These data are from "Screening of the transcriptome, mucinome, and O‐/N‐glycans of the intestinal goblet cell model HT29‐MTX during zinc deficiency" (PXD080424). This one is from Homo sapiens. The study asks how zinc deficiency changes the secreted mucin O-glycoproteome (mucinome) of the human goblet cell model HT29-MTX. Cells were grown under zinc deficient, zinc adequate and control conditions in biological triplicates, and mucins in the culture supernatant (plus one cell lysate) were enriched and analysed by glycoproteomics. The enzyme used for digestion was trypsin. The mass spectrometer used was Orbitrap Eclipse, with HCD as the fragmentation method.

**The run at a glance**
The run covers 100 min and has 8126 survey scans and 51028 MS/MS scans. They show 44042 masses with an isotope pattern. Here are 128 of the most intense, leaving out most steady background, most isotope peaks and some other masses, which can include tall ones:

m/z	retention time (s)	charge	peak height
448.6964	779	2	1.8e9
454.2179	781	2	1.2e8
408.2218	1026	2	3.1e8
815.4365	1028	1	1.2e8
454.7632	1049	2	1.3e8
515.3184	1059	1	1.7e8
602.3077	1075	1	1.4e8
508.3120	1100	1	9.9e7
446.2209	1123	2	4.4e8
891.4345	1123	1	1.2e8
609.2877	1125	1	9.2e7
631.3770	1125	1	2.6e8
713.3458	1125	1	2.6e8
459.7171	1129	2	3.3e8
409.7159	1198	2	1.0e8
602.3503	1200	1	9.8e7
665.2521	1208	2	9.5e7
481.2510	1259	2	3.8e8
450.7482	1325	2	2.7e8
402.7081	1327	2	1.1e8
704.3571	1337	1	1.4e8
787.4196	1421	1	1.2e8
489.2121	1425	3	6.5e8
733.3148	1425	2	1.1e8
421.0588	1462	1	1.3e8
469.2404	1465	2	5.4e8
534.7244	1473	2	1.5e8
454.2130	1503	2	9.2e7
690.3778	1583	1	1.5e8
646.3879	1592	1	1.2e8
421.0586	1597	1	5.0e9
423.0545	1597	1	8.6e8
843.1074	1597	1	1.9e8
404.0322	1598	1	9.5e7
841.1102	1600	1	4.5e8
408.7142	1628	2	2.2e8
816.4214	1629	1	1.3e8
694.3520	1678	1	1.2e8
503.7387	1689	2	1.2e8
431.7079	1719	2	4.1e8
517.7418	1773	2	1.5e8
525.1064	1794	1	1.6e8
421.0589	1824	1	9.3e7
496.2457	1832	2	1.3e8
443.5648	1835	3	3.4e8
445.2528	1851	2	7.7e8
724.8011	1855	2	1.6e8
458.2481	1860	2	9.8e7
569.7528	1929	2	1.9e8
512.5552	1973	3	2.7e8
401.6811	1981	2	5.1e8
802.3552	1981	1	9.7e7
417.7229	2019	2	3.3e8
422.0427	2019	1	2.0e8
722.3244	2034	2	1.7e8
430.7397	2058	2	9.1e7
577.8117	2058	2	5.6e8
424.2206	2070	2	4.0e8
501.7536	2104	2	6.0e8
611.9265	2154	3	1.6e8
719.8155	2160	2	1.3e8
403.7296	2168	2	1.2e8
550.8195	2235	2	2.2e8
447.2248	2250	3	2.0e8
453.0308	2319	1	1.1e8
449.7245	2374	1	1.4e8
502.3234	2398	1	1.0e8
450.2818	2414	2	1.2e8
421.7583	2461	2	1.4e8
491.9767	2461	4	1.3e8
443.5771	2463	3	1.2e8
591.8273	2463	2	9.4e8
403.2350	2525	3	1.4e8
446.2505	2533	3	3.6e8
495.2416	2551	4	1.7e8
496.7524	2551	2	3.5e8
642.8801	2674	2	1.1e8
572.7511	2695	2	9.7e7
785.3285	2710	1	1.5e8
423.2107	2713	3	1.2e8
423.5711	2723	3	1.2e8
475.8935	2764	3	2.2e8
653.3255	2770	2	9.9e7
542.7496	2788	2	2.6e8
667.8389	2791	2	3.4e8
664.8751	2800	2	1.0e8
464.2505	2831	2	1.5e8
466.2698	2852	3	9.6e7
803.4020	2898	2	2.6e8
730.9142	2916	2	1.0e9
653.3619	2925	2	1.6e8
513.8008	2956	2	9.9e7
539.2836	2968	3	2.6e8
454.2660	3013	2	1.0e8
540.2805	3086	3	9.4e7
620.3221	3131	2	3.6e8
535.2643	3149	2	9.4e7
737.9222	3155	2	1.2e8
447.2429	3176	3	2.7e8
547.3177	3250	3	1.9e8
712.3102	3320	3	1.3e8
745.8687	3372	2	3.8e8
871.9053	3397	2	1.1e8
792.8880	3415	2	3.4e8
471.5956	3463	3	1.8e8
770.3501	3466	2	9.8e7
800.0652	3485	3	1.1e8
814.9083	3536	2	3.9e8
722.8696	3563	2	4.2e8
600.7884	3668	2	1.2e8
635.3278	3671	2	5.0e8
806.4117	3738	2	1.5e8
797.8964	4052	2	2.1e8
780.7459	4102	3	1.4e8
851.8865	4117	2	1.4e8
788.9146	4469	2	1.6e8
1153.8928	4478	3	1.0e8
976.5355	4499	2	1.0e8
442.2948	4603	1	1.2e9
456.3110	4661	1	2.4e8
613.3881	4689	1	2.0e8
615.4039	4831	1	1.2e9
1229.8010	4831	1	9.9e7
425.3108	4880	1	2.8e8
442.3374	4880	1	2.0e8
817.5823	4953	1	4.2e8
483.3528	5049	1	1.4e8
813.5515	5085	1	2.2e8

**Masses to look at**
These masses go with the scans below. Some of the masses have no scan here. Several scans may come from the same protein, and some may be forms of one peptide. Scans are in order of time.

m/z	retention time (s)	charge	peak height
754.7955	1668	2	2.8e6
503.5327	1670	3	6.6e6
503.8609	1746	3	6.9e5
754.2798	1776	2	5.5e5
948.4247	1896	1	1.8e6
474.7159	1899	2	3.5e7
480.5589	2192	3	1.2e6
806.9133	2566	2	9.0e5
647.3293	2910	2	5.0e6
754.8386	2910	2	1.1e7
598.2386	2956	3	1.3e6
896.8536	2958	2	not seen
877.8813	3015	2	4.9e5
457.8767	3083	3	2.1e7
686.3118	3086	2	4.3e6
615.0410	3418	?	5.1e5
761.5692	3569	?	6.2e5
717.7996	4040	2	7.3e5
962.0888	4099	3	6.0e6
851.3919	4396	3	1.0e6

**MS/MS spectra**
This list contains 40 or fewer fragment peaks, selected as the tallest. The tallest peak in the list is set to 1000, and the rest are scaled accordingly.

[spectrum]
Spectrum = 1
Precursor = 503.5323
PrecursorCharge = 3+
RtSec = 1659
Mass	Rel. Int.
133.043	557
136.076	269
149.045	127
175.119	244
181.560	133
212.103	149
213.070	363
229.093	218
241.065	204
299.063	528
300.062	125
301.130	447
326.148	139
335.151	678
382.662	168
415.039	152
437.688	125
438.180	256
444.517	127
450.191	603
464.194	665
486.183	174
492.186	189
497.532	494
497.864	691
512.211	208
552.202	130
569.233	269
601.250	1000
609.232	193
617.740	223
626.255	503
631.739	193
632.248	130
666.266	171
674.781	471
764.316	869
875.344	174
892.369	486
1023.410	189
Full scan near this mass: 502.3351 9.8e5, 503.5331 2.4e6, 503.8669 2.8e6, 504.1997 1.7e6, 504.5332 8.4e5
Rank 1: C(+57.02)PNNMQYHEC(+57.02)R 99%
Ions assigned: {"175.119": "y1", "335.151": "y2", "464.194": "y3", "601.250": "y4", "301.130": "y4++", "764.316": "y5", "382.662": "y5++", "892.369": "y6", "1023.410": "y7", "512.211": "y7++", "569.233": "y8++", "626.255": "y9++", "674.781": "y10++", "450.191": "y10+++", "486.183": "b4", "875.344": "y6-NH3", "437.688": "y6-H2O++", "438.180": "y6-NH3++", "617.740": "y9-NH3++", "666.266": "y10-NH3++", "133.043": "a1", "497.532": "precursor-H2O+++", "497.864": "precursor-NH3+++", "212.103": "int. PN", "229.093": "int. NN", "326.148": "int. PNN", "136.076": "immonium Y"}

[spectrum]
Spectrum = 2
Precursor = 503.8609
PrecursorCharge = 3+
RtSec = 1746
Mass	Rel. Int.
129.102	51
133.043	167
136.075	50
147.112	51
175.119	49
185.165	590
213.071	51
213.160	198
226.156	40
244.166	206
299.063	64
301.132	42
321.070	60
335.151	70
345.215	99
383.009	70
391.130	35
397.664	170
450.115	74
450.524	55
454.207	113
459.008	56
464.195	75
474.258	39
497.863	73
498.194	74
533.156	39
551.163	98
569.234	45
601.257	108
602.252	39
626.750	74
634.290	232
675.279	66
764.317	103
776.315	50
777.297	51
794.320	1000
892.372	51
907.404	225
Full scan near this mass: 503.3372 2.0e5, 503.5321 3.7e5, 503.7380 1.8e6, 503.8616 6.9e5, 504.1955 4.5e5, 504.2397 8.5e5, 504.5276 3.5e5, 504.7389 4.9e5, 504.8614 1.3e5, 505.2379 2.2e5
Compared with scan 1, the neutral mass is about 0.99 Da heavier. Recurring here: that scan's y1, y2, y3, y4, y4++, y5, y6 and y8++. Shifted by that mass, divided by the ion's charge: that scan's y9++ to 626.750, y10++ to 675.279.
Rank 1: C(+57.02)PN(+0.98)NMQYHEC(+57.02)R 90% or C(+57.02)PNN(+0.98)MQYHEC(+57.02)R 5%
The doubt is over which residue is modified.
Ions assigned (top candidate): {"175.119": "y1", "335.151": "y2", "464.195": "y3", "601.257": "y4", "301.132": "y4++", "764.317": "y5", "892.372": "y6", "569.234": "y8++", "626.750": "y9++", "675.279": "y10++", "133.043": "a1", "497.863": "precursor-H2O+++", "498.194": "precursor-NH3+++", "136.075": "immonium Y"}

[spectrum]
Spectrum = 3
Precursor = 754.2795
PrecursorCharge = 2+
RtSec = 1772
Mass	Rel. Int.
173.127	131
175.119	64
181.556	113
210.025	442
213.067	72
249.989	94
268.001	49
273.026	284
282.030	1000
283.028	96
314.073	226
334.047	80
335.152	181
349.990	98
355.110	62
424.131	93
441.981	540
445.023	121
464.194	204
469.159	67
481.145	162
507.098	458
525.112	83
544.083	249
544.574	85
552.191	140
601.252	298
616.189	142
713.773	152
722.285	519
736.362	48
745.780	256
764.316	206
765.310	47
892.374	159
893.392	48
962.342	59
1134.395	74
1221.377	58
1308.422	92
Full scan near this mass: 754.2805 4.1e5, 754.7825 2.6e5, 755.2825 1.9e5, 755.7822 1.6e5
Against scan 1, the neutral mass is about 1.03 Da lighter. Recurring here: that scan's y1, y2, y3, y4, y5 and y6.
Rank 1: C(+39.99)PNNM(+15.99)QYHEC(+57.02)R 70%
Ions assigned: {"175.119": "y1", "335.152": "y2", "464.194": "y3", "601.252": "y4", "764.316": "y5", "892.374": "y6", "355.110": "b3", "616.189": "b5", "552.191": "b5-CH4SO", "213.067": "a2", "722.285": "precursor-CH4SO++"}

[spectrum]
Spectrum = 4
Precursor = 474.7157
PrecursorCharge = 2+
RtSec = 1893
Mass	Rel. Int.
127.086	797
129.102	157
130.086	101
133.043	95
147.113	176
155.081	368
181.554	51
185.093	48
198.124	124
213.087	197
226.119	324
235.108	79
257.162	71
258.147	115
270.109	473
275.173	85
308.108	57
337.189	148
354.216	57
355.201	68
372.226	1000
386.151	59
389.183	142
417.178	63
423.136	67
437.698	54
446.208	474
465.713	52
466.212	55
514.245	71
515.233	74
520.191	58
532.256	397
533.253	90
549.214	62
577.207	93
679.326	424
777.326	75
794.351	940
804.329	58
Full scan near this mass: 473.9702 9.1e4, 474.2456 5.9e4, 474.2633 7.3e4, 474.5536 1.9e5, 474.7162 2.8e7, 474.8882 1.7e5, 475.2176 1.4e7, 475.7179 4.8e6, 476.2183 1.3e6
Rank 1: GPDFC(+57.02)PQK 99%
Ions assigned: {"147.113": "y1", "275.173": "y2", "372.226": "y3", "532.256": "y4", "679.326": "y5", "794.351": "y6", "446.208": "y7++", "155.081": "b2", "270.109": "b3", "417.178": "b4", "577.207": "b5", "129.102": "y1-H2O", "130.086": "y1-NH3", "257.162": "y2-H2O", "258.147": "y2-NH3", "354.216": "y3-H2O", "355.201": "y3-NH3", "514.245": "y4-H2O", "515.233": "y4-NH3", "777.326": "y6-NH3", "437.698": "y7-NH3++", "127.086": "a2", "389.183": "a4", "549.214": "a5", "465.713": "precursor-H2O++", "185.093": "int. PD-CO", "198.124": "int. PQ-CO", "213.087": "int. PD", "226.119": "int. PQ", "308.108": "int. FC(+57.02)", "386.151": "int. C(+57.02)PQ", "423.136": "int. DFC(+57.02)", "520.191": "int. PDFC(+57.02)", "133.043": "immonium C(cam)", "466.212": "precursor-H2O++ iso1"}

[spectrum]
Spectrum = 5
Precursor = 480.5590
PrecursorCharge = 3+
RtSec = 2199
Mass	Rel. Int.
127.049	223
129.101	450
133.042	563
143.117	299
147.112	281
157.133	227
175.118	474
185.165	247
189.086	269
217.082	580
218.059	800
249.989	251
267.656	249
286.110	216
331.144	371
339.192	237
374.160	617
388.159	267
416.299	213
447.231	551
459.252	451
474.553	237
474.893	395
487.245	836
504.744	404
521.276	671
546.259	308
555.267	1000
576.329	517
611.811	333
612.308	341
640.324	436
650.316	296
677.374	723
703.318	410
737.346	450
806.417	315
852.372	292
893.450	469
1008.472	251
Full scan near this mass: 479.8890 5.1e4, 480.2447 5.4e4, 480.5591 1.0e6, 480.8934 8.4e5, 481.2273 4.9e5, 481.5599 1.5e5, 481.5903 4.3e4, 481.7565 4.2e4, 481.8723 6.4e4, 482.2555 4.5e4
Rank 1: unknown

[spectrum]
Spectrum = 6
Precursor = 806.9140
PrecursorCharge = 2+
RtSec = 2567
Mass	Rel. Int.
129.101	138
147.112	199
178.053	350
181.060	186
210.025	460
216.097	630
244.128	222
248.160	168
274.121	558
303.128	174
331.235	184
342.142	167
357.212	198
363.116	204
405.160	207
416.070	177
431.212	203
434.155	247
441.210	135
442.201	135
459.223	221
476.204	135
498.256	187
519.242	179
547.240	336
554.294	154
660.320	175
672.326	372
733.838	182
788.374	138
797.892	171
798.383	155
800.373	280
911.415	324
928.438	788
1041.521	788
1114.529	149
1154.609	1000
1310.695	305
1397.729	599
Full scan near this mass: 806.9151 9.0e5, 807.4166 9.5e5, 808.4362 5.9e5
Rank 1: SQSGVLIQQSSSYTK 99%
Ions assigned: {"147.112": "y1", "248.160": "y2", "498.256": "y4", "672.326": "y6", "800.373": "y7", "928.438": "y8", "1041.521": "y9", "1154.609": "y10", "1310.695": "y12", "1397.729": "y13", "216.097": "b2", "303.128": "b3", "459.223": "b5", "129.101": "y1-H2O", "911.415": "y8-NH3", "342.142": "b4-H2O", "441.210": "b5-H2O", "442.201": "b5-NH3", "554.294": "b6-H2O", "797.892": "precursor-H2O++", "244.128": "int. SGV", "357.212": "int. SGVL"}

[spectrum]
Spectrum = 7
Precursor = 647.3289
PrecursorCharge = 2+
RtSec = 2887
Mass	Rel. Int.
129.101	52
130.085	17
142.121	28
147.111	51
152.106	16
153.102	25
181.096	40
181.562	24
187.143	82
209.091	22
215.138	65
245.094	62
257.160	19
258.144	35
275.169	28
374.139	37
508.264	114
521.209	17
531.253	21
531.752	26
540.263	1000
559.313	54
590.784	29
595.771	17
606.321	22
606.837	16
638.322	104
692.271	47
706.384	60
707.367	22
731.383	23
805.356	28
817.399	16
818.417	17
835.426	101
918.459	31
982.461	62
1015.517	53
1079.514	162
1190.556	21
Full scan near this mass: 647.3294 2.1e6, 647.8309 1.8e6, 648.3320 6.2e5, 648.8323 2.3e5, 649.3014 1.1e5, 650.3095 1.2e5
Rank 1: LTPM(+15.99)EFGNLQK 99%
Ions assigned: {"147.111": "y1", "275.169": "y2", "559.313": "y5", "706.384": "y6", "835.426": "y7", "982.461": "y8", "1079.514": "y9", "540.263": "y9++", "590.784": "y10++", "215.138": "b2", "129.101": "y1-H2O", "130.085": "y1-NH3", "257.160": "y2-H2O", "258.144": "y2-NH3", "918.459": "y8-CH4SO", "1015.517": "y9-CH4SO", "508.264": "y9-CH4SO++", "531.253": "y9-H2O++", "531.752": "y9-NH3++", "187.143": "a2", "638.322": "precursor-H2O++", "245.094": "int. PM(+15.99)", "374.139": "int. PM(+15.99)E", "692.271": "int. PM(+15.99)EFGN"}

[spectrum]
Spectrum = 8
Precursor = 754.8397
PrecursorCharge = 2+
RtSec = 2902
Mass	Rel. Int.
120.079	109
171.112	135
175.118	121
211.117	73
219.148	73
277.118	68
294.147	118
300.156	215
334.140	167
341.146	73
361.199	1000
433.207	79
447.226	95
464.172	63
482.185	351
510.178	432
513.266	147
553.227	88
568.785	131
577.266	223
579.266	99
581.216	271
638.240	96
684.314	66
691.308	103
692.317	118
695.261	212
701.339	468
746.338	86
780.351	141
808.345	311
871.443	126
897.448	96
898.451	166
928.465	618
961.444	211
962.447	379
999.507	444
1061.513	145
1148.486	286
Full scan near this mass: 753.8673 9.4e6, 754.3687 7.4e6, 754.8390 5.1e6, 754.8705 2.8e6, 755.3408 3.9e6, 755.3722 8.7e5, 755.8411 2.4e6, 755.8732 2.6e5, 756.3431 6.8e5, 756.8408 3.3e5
Rank 1: (-17.03)-QC(+57.02)THAGGLPQDWR 99%
Ions assigned: {"175.118": "y1", "361.199": "y2", "701.339": "y5", "871.443": "y7", "928.465": "y8", "999.507": "y9", "568.785": "y10++", "510.178": "b4", "581.216": "b5", "638.240": "b6", "695.261": "b7", "808.345": "b8", "1148.486": "b11", "684.314": "y5-NH3", "482.185": "a4", "780.351": "a8", "746.338": "precursor-NH3++", "171.112": "int. GL", "341.146": "int. PQD"}

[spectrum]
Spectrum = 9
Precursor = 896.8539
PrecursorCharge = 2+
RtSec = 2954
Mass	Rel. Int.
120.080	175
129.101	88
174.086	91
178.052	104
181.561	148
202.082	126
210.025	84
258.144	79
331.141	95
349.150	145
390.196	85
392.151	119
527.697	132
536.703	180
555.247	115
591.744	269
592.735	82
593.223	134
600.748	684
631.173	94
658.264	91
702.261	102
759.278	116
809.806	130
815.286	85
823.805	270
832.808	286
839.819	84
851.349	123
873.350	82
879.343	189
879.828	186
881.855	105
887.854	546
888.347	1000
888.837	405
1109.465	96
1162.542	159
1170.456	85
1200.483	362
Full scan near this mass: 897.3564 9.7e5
Rank 1: NSFEDPC(+57.02)SLSVENEK and a calcium ion in place of two protons (+37.947 Da), position not fixed by the fragments 40%
Ions assigned: {"390.196": "y3", "1162.542": "y10", "658.264": "y11++", "839.819": "y14++", "202.082": "b2", "349.150": "b3", "631.173": "b5", "129.101": "y1-H2O", "258.144": "y2-H2O", "331.141": "b3-H2O", "174.086": "a2", "887.854": "precursor-H2O++", "888.347": "precursor-NH3++", "120.080": "immonium F"}

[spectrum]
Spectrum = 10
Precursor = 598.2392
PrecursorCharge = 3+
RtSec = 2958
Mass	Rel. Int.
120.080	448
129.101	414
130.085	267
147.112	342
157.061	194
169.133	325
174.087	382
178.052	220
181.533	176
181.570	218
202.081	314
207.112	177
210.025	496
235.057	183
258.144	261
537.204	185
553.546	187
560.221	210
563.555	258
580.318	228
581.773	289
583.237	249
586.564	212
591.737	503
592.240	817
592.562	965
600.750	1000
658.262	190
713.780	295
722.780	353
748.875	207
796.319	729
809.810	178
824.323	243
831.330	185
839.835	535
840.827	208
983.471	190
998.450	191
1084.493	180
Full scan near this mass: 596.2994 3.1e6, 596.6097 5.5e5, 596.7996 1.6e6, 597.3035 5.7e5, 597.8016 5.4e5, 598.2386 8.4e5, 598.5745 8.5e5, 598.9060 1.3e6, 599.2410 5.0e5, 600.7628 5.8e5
Rank 1: NSFEDPC(+57.02)SLSVENEK, carrying a calcium ion in place of two protons (+37.947 Da) at an undetermined site 40%
Ions assigned: {"147.112": "y1", "600.750": "y10++", "658.262": "y11++", "722.780": "y12++", "796.319": "y13++", "839.835": "y14++", "202.081": "b2", "129.101": "y1-H2O", "130.085": "y1-NH3", "258.144": "y2-H2O", "591.737": "y10-H2O++", "713.780": "y12-H2O++", "831.330": "y14-NH3++", "174.087": "a2", "592.240": "precursor-H2O+++", "592.562": "precursor-NH3+++", "120.080": "immonium F"}

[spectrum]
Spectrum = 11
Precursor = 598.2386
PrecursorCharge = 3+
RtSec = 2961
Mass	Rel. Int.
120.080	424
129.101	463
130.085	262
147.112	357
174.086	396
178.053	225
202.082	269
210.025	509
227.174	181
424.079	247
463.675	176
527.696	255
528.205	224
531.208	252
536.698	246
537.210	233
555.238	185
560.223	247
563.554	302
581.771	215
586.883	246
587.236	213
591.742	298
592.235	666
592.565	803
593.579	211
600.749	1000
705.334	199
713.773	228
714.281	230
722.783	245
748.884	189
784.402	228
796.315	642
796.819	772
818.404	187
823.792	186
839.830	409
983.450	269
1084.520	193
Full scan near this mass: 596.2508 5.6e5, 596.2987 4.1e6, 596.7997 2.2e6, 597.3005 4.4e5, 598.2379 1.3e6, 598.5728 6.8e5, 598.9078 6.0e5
Rank 1: NSFEDPC(+57.02)SLSVENEK plus a calcium ion in place of two protons (+37.947 Da), site not determined 40%
Ions assigned: {"147.112": "y1", "705.334": "y6", "581.771": "y10++", "722.783": "y12++", "796.315": "y13++", "531.208": "y13+++", "839.830": "y14++", "560.223": "y14+++", "202.082": "b2", "129.101": "y1-H2O", "130.085": "y1-NH3", "713.773": "y12-H2O++", "714.281": "y12-NH3++", "174.086": "a2", "592.235": "precursor-H2O+++", "592.565": "precursor-NH3+++", "120.080": "immonium F", "796.819": "y13++ iso1"}

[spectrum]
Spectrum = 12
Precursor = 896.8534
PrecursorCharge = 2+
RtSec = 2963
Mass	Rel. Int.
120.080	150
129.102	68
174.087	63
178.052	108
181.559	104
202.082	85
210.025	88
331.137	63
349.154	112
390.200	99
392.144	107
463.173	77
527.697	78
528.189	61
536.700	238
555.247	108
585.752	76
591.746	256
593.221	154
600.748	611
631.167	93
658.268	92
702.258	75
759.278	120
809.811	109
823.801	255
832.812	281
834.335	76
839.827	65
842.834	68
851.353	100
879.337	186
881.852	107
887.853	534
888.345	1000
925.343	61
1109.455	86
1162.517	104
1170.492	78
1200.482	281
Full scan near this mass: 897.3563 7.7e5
Rank 1: NSFEDPC(+57.02)SLSVENEK with a calcium ion in place of two protons (+37.947 Da) (unlocalised) 40%
Ions assigned: {"390.200": "y3", "1200.482": "y10", "600.748": "y10++", "658.268": "y11++", "839.827": "y14++", "202.082": "b2", "349.154": "b3", "593.221": "b5", "129.102": "y1-H2O", "591.746": "y10-H2O++", "331.137": "b3-H2O", "174.087": "a2", "887.853": "precursor-H2O++", "888.345": "precursor-NH3++", "392.144": "int. FED", "120.080": "immonium F"}

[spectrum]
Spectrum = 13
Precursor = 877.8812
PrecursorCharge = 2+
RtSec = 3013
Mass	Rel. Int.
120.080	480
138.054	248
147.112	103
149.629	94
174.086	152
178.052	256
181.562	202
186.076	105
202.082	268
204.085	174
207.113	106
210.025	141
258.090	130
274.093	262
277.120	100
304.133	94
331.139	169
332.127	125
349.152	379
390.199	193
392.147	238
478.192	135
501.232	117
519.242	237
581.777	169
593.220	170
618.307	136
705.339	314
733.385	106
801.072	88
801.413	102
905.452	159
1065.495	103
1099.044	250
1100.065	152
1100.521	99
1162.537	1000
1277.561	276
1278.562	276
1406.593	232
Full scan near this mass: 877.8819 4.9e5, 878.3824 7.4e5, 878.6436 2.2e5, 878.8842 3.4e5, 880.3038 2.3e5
Rank 1: NSFEDPC(+57.02)SLSVENEK 99%
Ions assigned: {"147.112": "y1", "390.199": "y3", "519.242": "y4", "618.307": "y5", "705.339": "y6", "905.452": "y8", "1065.495": "y9", "1162.537": "y10", "581.777": "y10++", "1277.561": "y11", "1406.593": "y12", "202.082": "b2", "349.152": "b3", "478.192": "b4", "593.220": "b5", "501.232": "y4-H2O", "331.139": "b3-H2O", "332.127": "b3-NH3", "174.086": "a2", "258.090": "int. PC(+57.02)", "277.120": "int. FE", "392.147": "int. FED", "120.080": "immonium F", "1278.562": "y11 iso1"}

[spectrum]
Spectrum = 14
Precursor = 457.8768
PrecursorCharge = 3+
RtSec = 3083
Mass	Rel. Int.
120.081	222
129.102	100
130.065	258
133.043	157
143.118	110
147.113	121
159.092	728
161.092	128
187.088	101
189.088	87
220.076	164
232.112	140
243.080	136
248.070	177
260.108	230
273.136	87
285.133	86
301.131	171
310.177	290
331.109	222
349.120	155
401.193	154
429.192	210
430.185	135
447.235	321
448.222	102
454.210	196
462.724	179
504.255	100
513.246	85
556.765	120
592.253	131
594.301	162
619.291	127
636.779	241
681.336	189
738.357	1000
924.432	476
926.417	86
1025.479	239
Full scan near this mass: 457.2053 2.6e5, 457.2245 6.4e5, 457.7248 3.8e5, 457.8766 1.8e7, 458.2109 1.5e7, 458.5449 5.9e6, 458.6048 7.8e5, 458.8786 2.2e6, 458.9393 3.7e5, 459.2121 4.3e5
Rank 1: VC(+57.02)STWGSFHYK 99%
Ions assigned: {"147.113": "y1", "310.177": "y2", "447.235": "y3", "594.301": "y4", "681.336": "y5", "738.357": "y6", "924.432": "y7", "462.724": "y7++", "1025.479": "y8", "513.246": "y8++", "556.765": "y9++", "636.779": "y10++", "260.108": "b2", "129.102": "y1-H2O", "454.210": "y7-NH3++", "232.112": "a2", "161.092": "int. ST-CO", "189.088": "int. ST", "220.076": "int. C(+57.02)S-CO", "248.070": "int. C(+57.02)S", "273.136": "int. HY-CO", "285.133": "int. FH", "301.131": "int. HY", "331.109": "int. C(+57.02)ST-H2O", "349.120": "int. C(+57.02)ST", "429.192": "int. GSFH", "120.081": "immonium F", "133.043": "immonium C(cam)", "159.092": "immonium W"}

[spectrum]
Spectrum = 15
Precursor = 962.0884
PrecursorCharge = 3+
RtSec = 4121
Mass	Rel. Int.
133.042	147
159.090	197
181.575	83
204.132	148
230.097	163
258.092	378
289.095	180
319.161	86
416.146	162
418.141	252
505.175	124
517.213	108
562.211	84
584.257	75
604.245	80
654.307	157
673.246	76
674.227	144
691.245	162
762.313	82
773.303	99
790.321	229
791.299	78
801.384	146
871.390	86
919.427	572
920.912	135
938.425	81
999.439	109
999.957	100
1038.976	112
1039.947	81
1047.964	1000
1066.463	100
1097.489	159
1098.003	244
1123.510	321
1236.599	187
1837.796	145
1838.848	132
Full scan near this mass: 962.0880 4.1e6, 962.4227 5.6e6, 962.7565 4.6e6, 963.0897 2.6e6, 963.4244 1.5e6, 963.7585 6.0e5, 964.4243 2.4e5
Rank 1: WSC(+57.02)QEVPC(+57.02)PGTC(+57.02)SVLGGAHFSTFDGK 90%
Ions assigned: {"204.132": "y2", "319.161": "y3", "654.307": "y6", "801.384": "y7", "938.425": "y8", "1123.510": "y11", "1236.599": "y12", "919.427": "y18++", "999.439": "y19++", "1047.964": "y20++", "1097.489": "y21++", "562.211": "b4", "691.245": "b5", "790.321": "b6", "1038.976": "y20-H2O++", "416.146": "b3-H2O", "673.246": "b5-H2O", "674.227": "b5-NH3", "773.303": "b6-NH3", "289.095": "int. C(+57.02)Q", "133.042": "immonium C(cam)", "159.090": "immonium W"}

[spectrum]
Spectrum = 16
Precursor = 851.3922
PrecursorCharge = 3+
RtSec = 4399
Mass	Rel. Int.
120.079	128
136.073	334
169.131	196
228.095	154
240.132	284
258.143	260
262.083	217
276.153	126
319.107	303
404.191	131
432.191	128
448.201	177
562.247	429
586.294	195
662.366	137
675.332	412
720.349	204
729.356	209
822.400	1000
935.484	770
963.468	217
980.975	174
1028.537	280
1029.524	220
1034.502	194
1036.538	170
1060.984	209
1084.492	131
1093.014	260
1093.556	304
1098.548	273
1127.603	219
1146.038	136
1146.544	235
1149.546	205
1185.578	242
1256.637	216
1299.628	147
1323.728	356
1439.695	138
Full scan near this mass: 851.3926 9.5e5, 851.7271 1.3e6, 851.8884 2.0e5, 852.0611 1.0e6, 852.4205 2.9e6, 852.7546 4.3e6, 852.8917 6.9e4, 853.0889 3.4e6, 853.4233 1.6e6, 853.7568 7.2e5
Rank 1: TC(+57.02)GLC(+57.02)GDFNGM(+15.99)PVVSELLSHNTK 90%
Ions assigned: {"586.294": "y5", "1028.537": "y9", "1127.603": "y10", "1323.728": "y12", "662.366": "y12++", "980.975": "y18++", "1060.984": "y19++", "1146.038": "y21++", "262.083": "b2", "319.107": "b3", "432.191": "b4", "120.079": "immonium F", "1146.544": "y21++ iso1"}

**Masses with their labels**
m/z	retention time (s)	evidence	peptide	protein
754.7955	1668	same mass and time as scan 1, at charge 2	C(+57.02)PNNMQYHEC(+57.02)R	MUC5AC
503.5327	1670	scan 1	C(+57.02)PNNMQYHEC(+57.02)R	MUC5AC
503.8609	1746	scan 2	C(+57.02)PN(+0.98)NMQYHEC(+57.02)R (site uncertain)	MUC5AC
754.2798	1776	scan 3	C(+39.99)PNNM(+15.99)QYHEC(+57.02)R (uncertain)	MUC5AC, if the peptide is right
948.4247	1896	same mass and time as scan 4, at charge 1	GPDFC(+57.02)PQK	MUC5AC
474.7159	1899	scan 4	GPDFC(+57.02)PQK	MUC5AC
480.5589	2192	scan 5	unassigned	-
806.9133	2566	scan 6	SQSGVLIQQSSSYTK	MUC5AC
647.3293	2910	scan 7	LTPM(+15.99)EFGNLQK	MUC5AC
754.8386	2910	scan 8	(-17.03)-QC(+57.02)THAGGLPQDWR	MUC5AC
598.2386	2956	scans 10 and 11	NSFEDPC(+57.02)SLSVENEK plus a calcium ion in place of two protons (+37.947 Da), site not determined (only a guess)	MUC5AC, if the peptide is right
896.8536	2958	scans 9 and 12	NSFEDPC(+57.02)SLSVENEK, carrying a calcium ion in place of two protons (+37.947 Da) at an undetermined site (only a guess)	MUC5AC, if the peptide is right
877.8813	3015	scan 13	NSFEDPC(+57.02)SLSVENEK	MUC5AC
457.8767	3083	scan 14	VC(+57.02)STWGSFHYK	MUC5AC
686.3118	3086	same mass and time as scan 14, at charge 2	VC(+57.02)STWGSFHYK	MUC5AC
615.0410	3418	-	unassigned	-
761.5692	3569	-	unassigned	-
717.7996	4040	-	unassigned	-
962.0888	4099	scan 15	WSC(+57.02)QEVPC(+57.02)PGTC(+57.02)SVLGGAHFSTFDGK	MUC5AC
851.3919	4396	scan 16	TC(+57.02)GLC(+57.02)GDFNGM(+15.99)PVVSELLSHNTK	MUC5AC

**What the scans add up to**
- Scans 1, 2, 4, 6, 7, 8, 13, 14, 15 and 16: 9 peptides of Mucin-5AC (MUC5AC, P98088). These scans cover residues 80-90, 164-178, 207-240, 317-348, 423-448 and 611-625 of its 5654 residues. Scans 3, 9, 10, 11 and 12 may belong here too.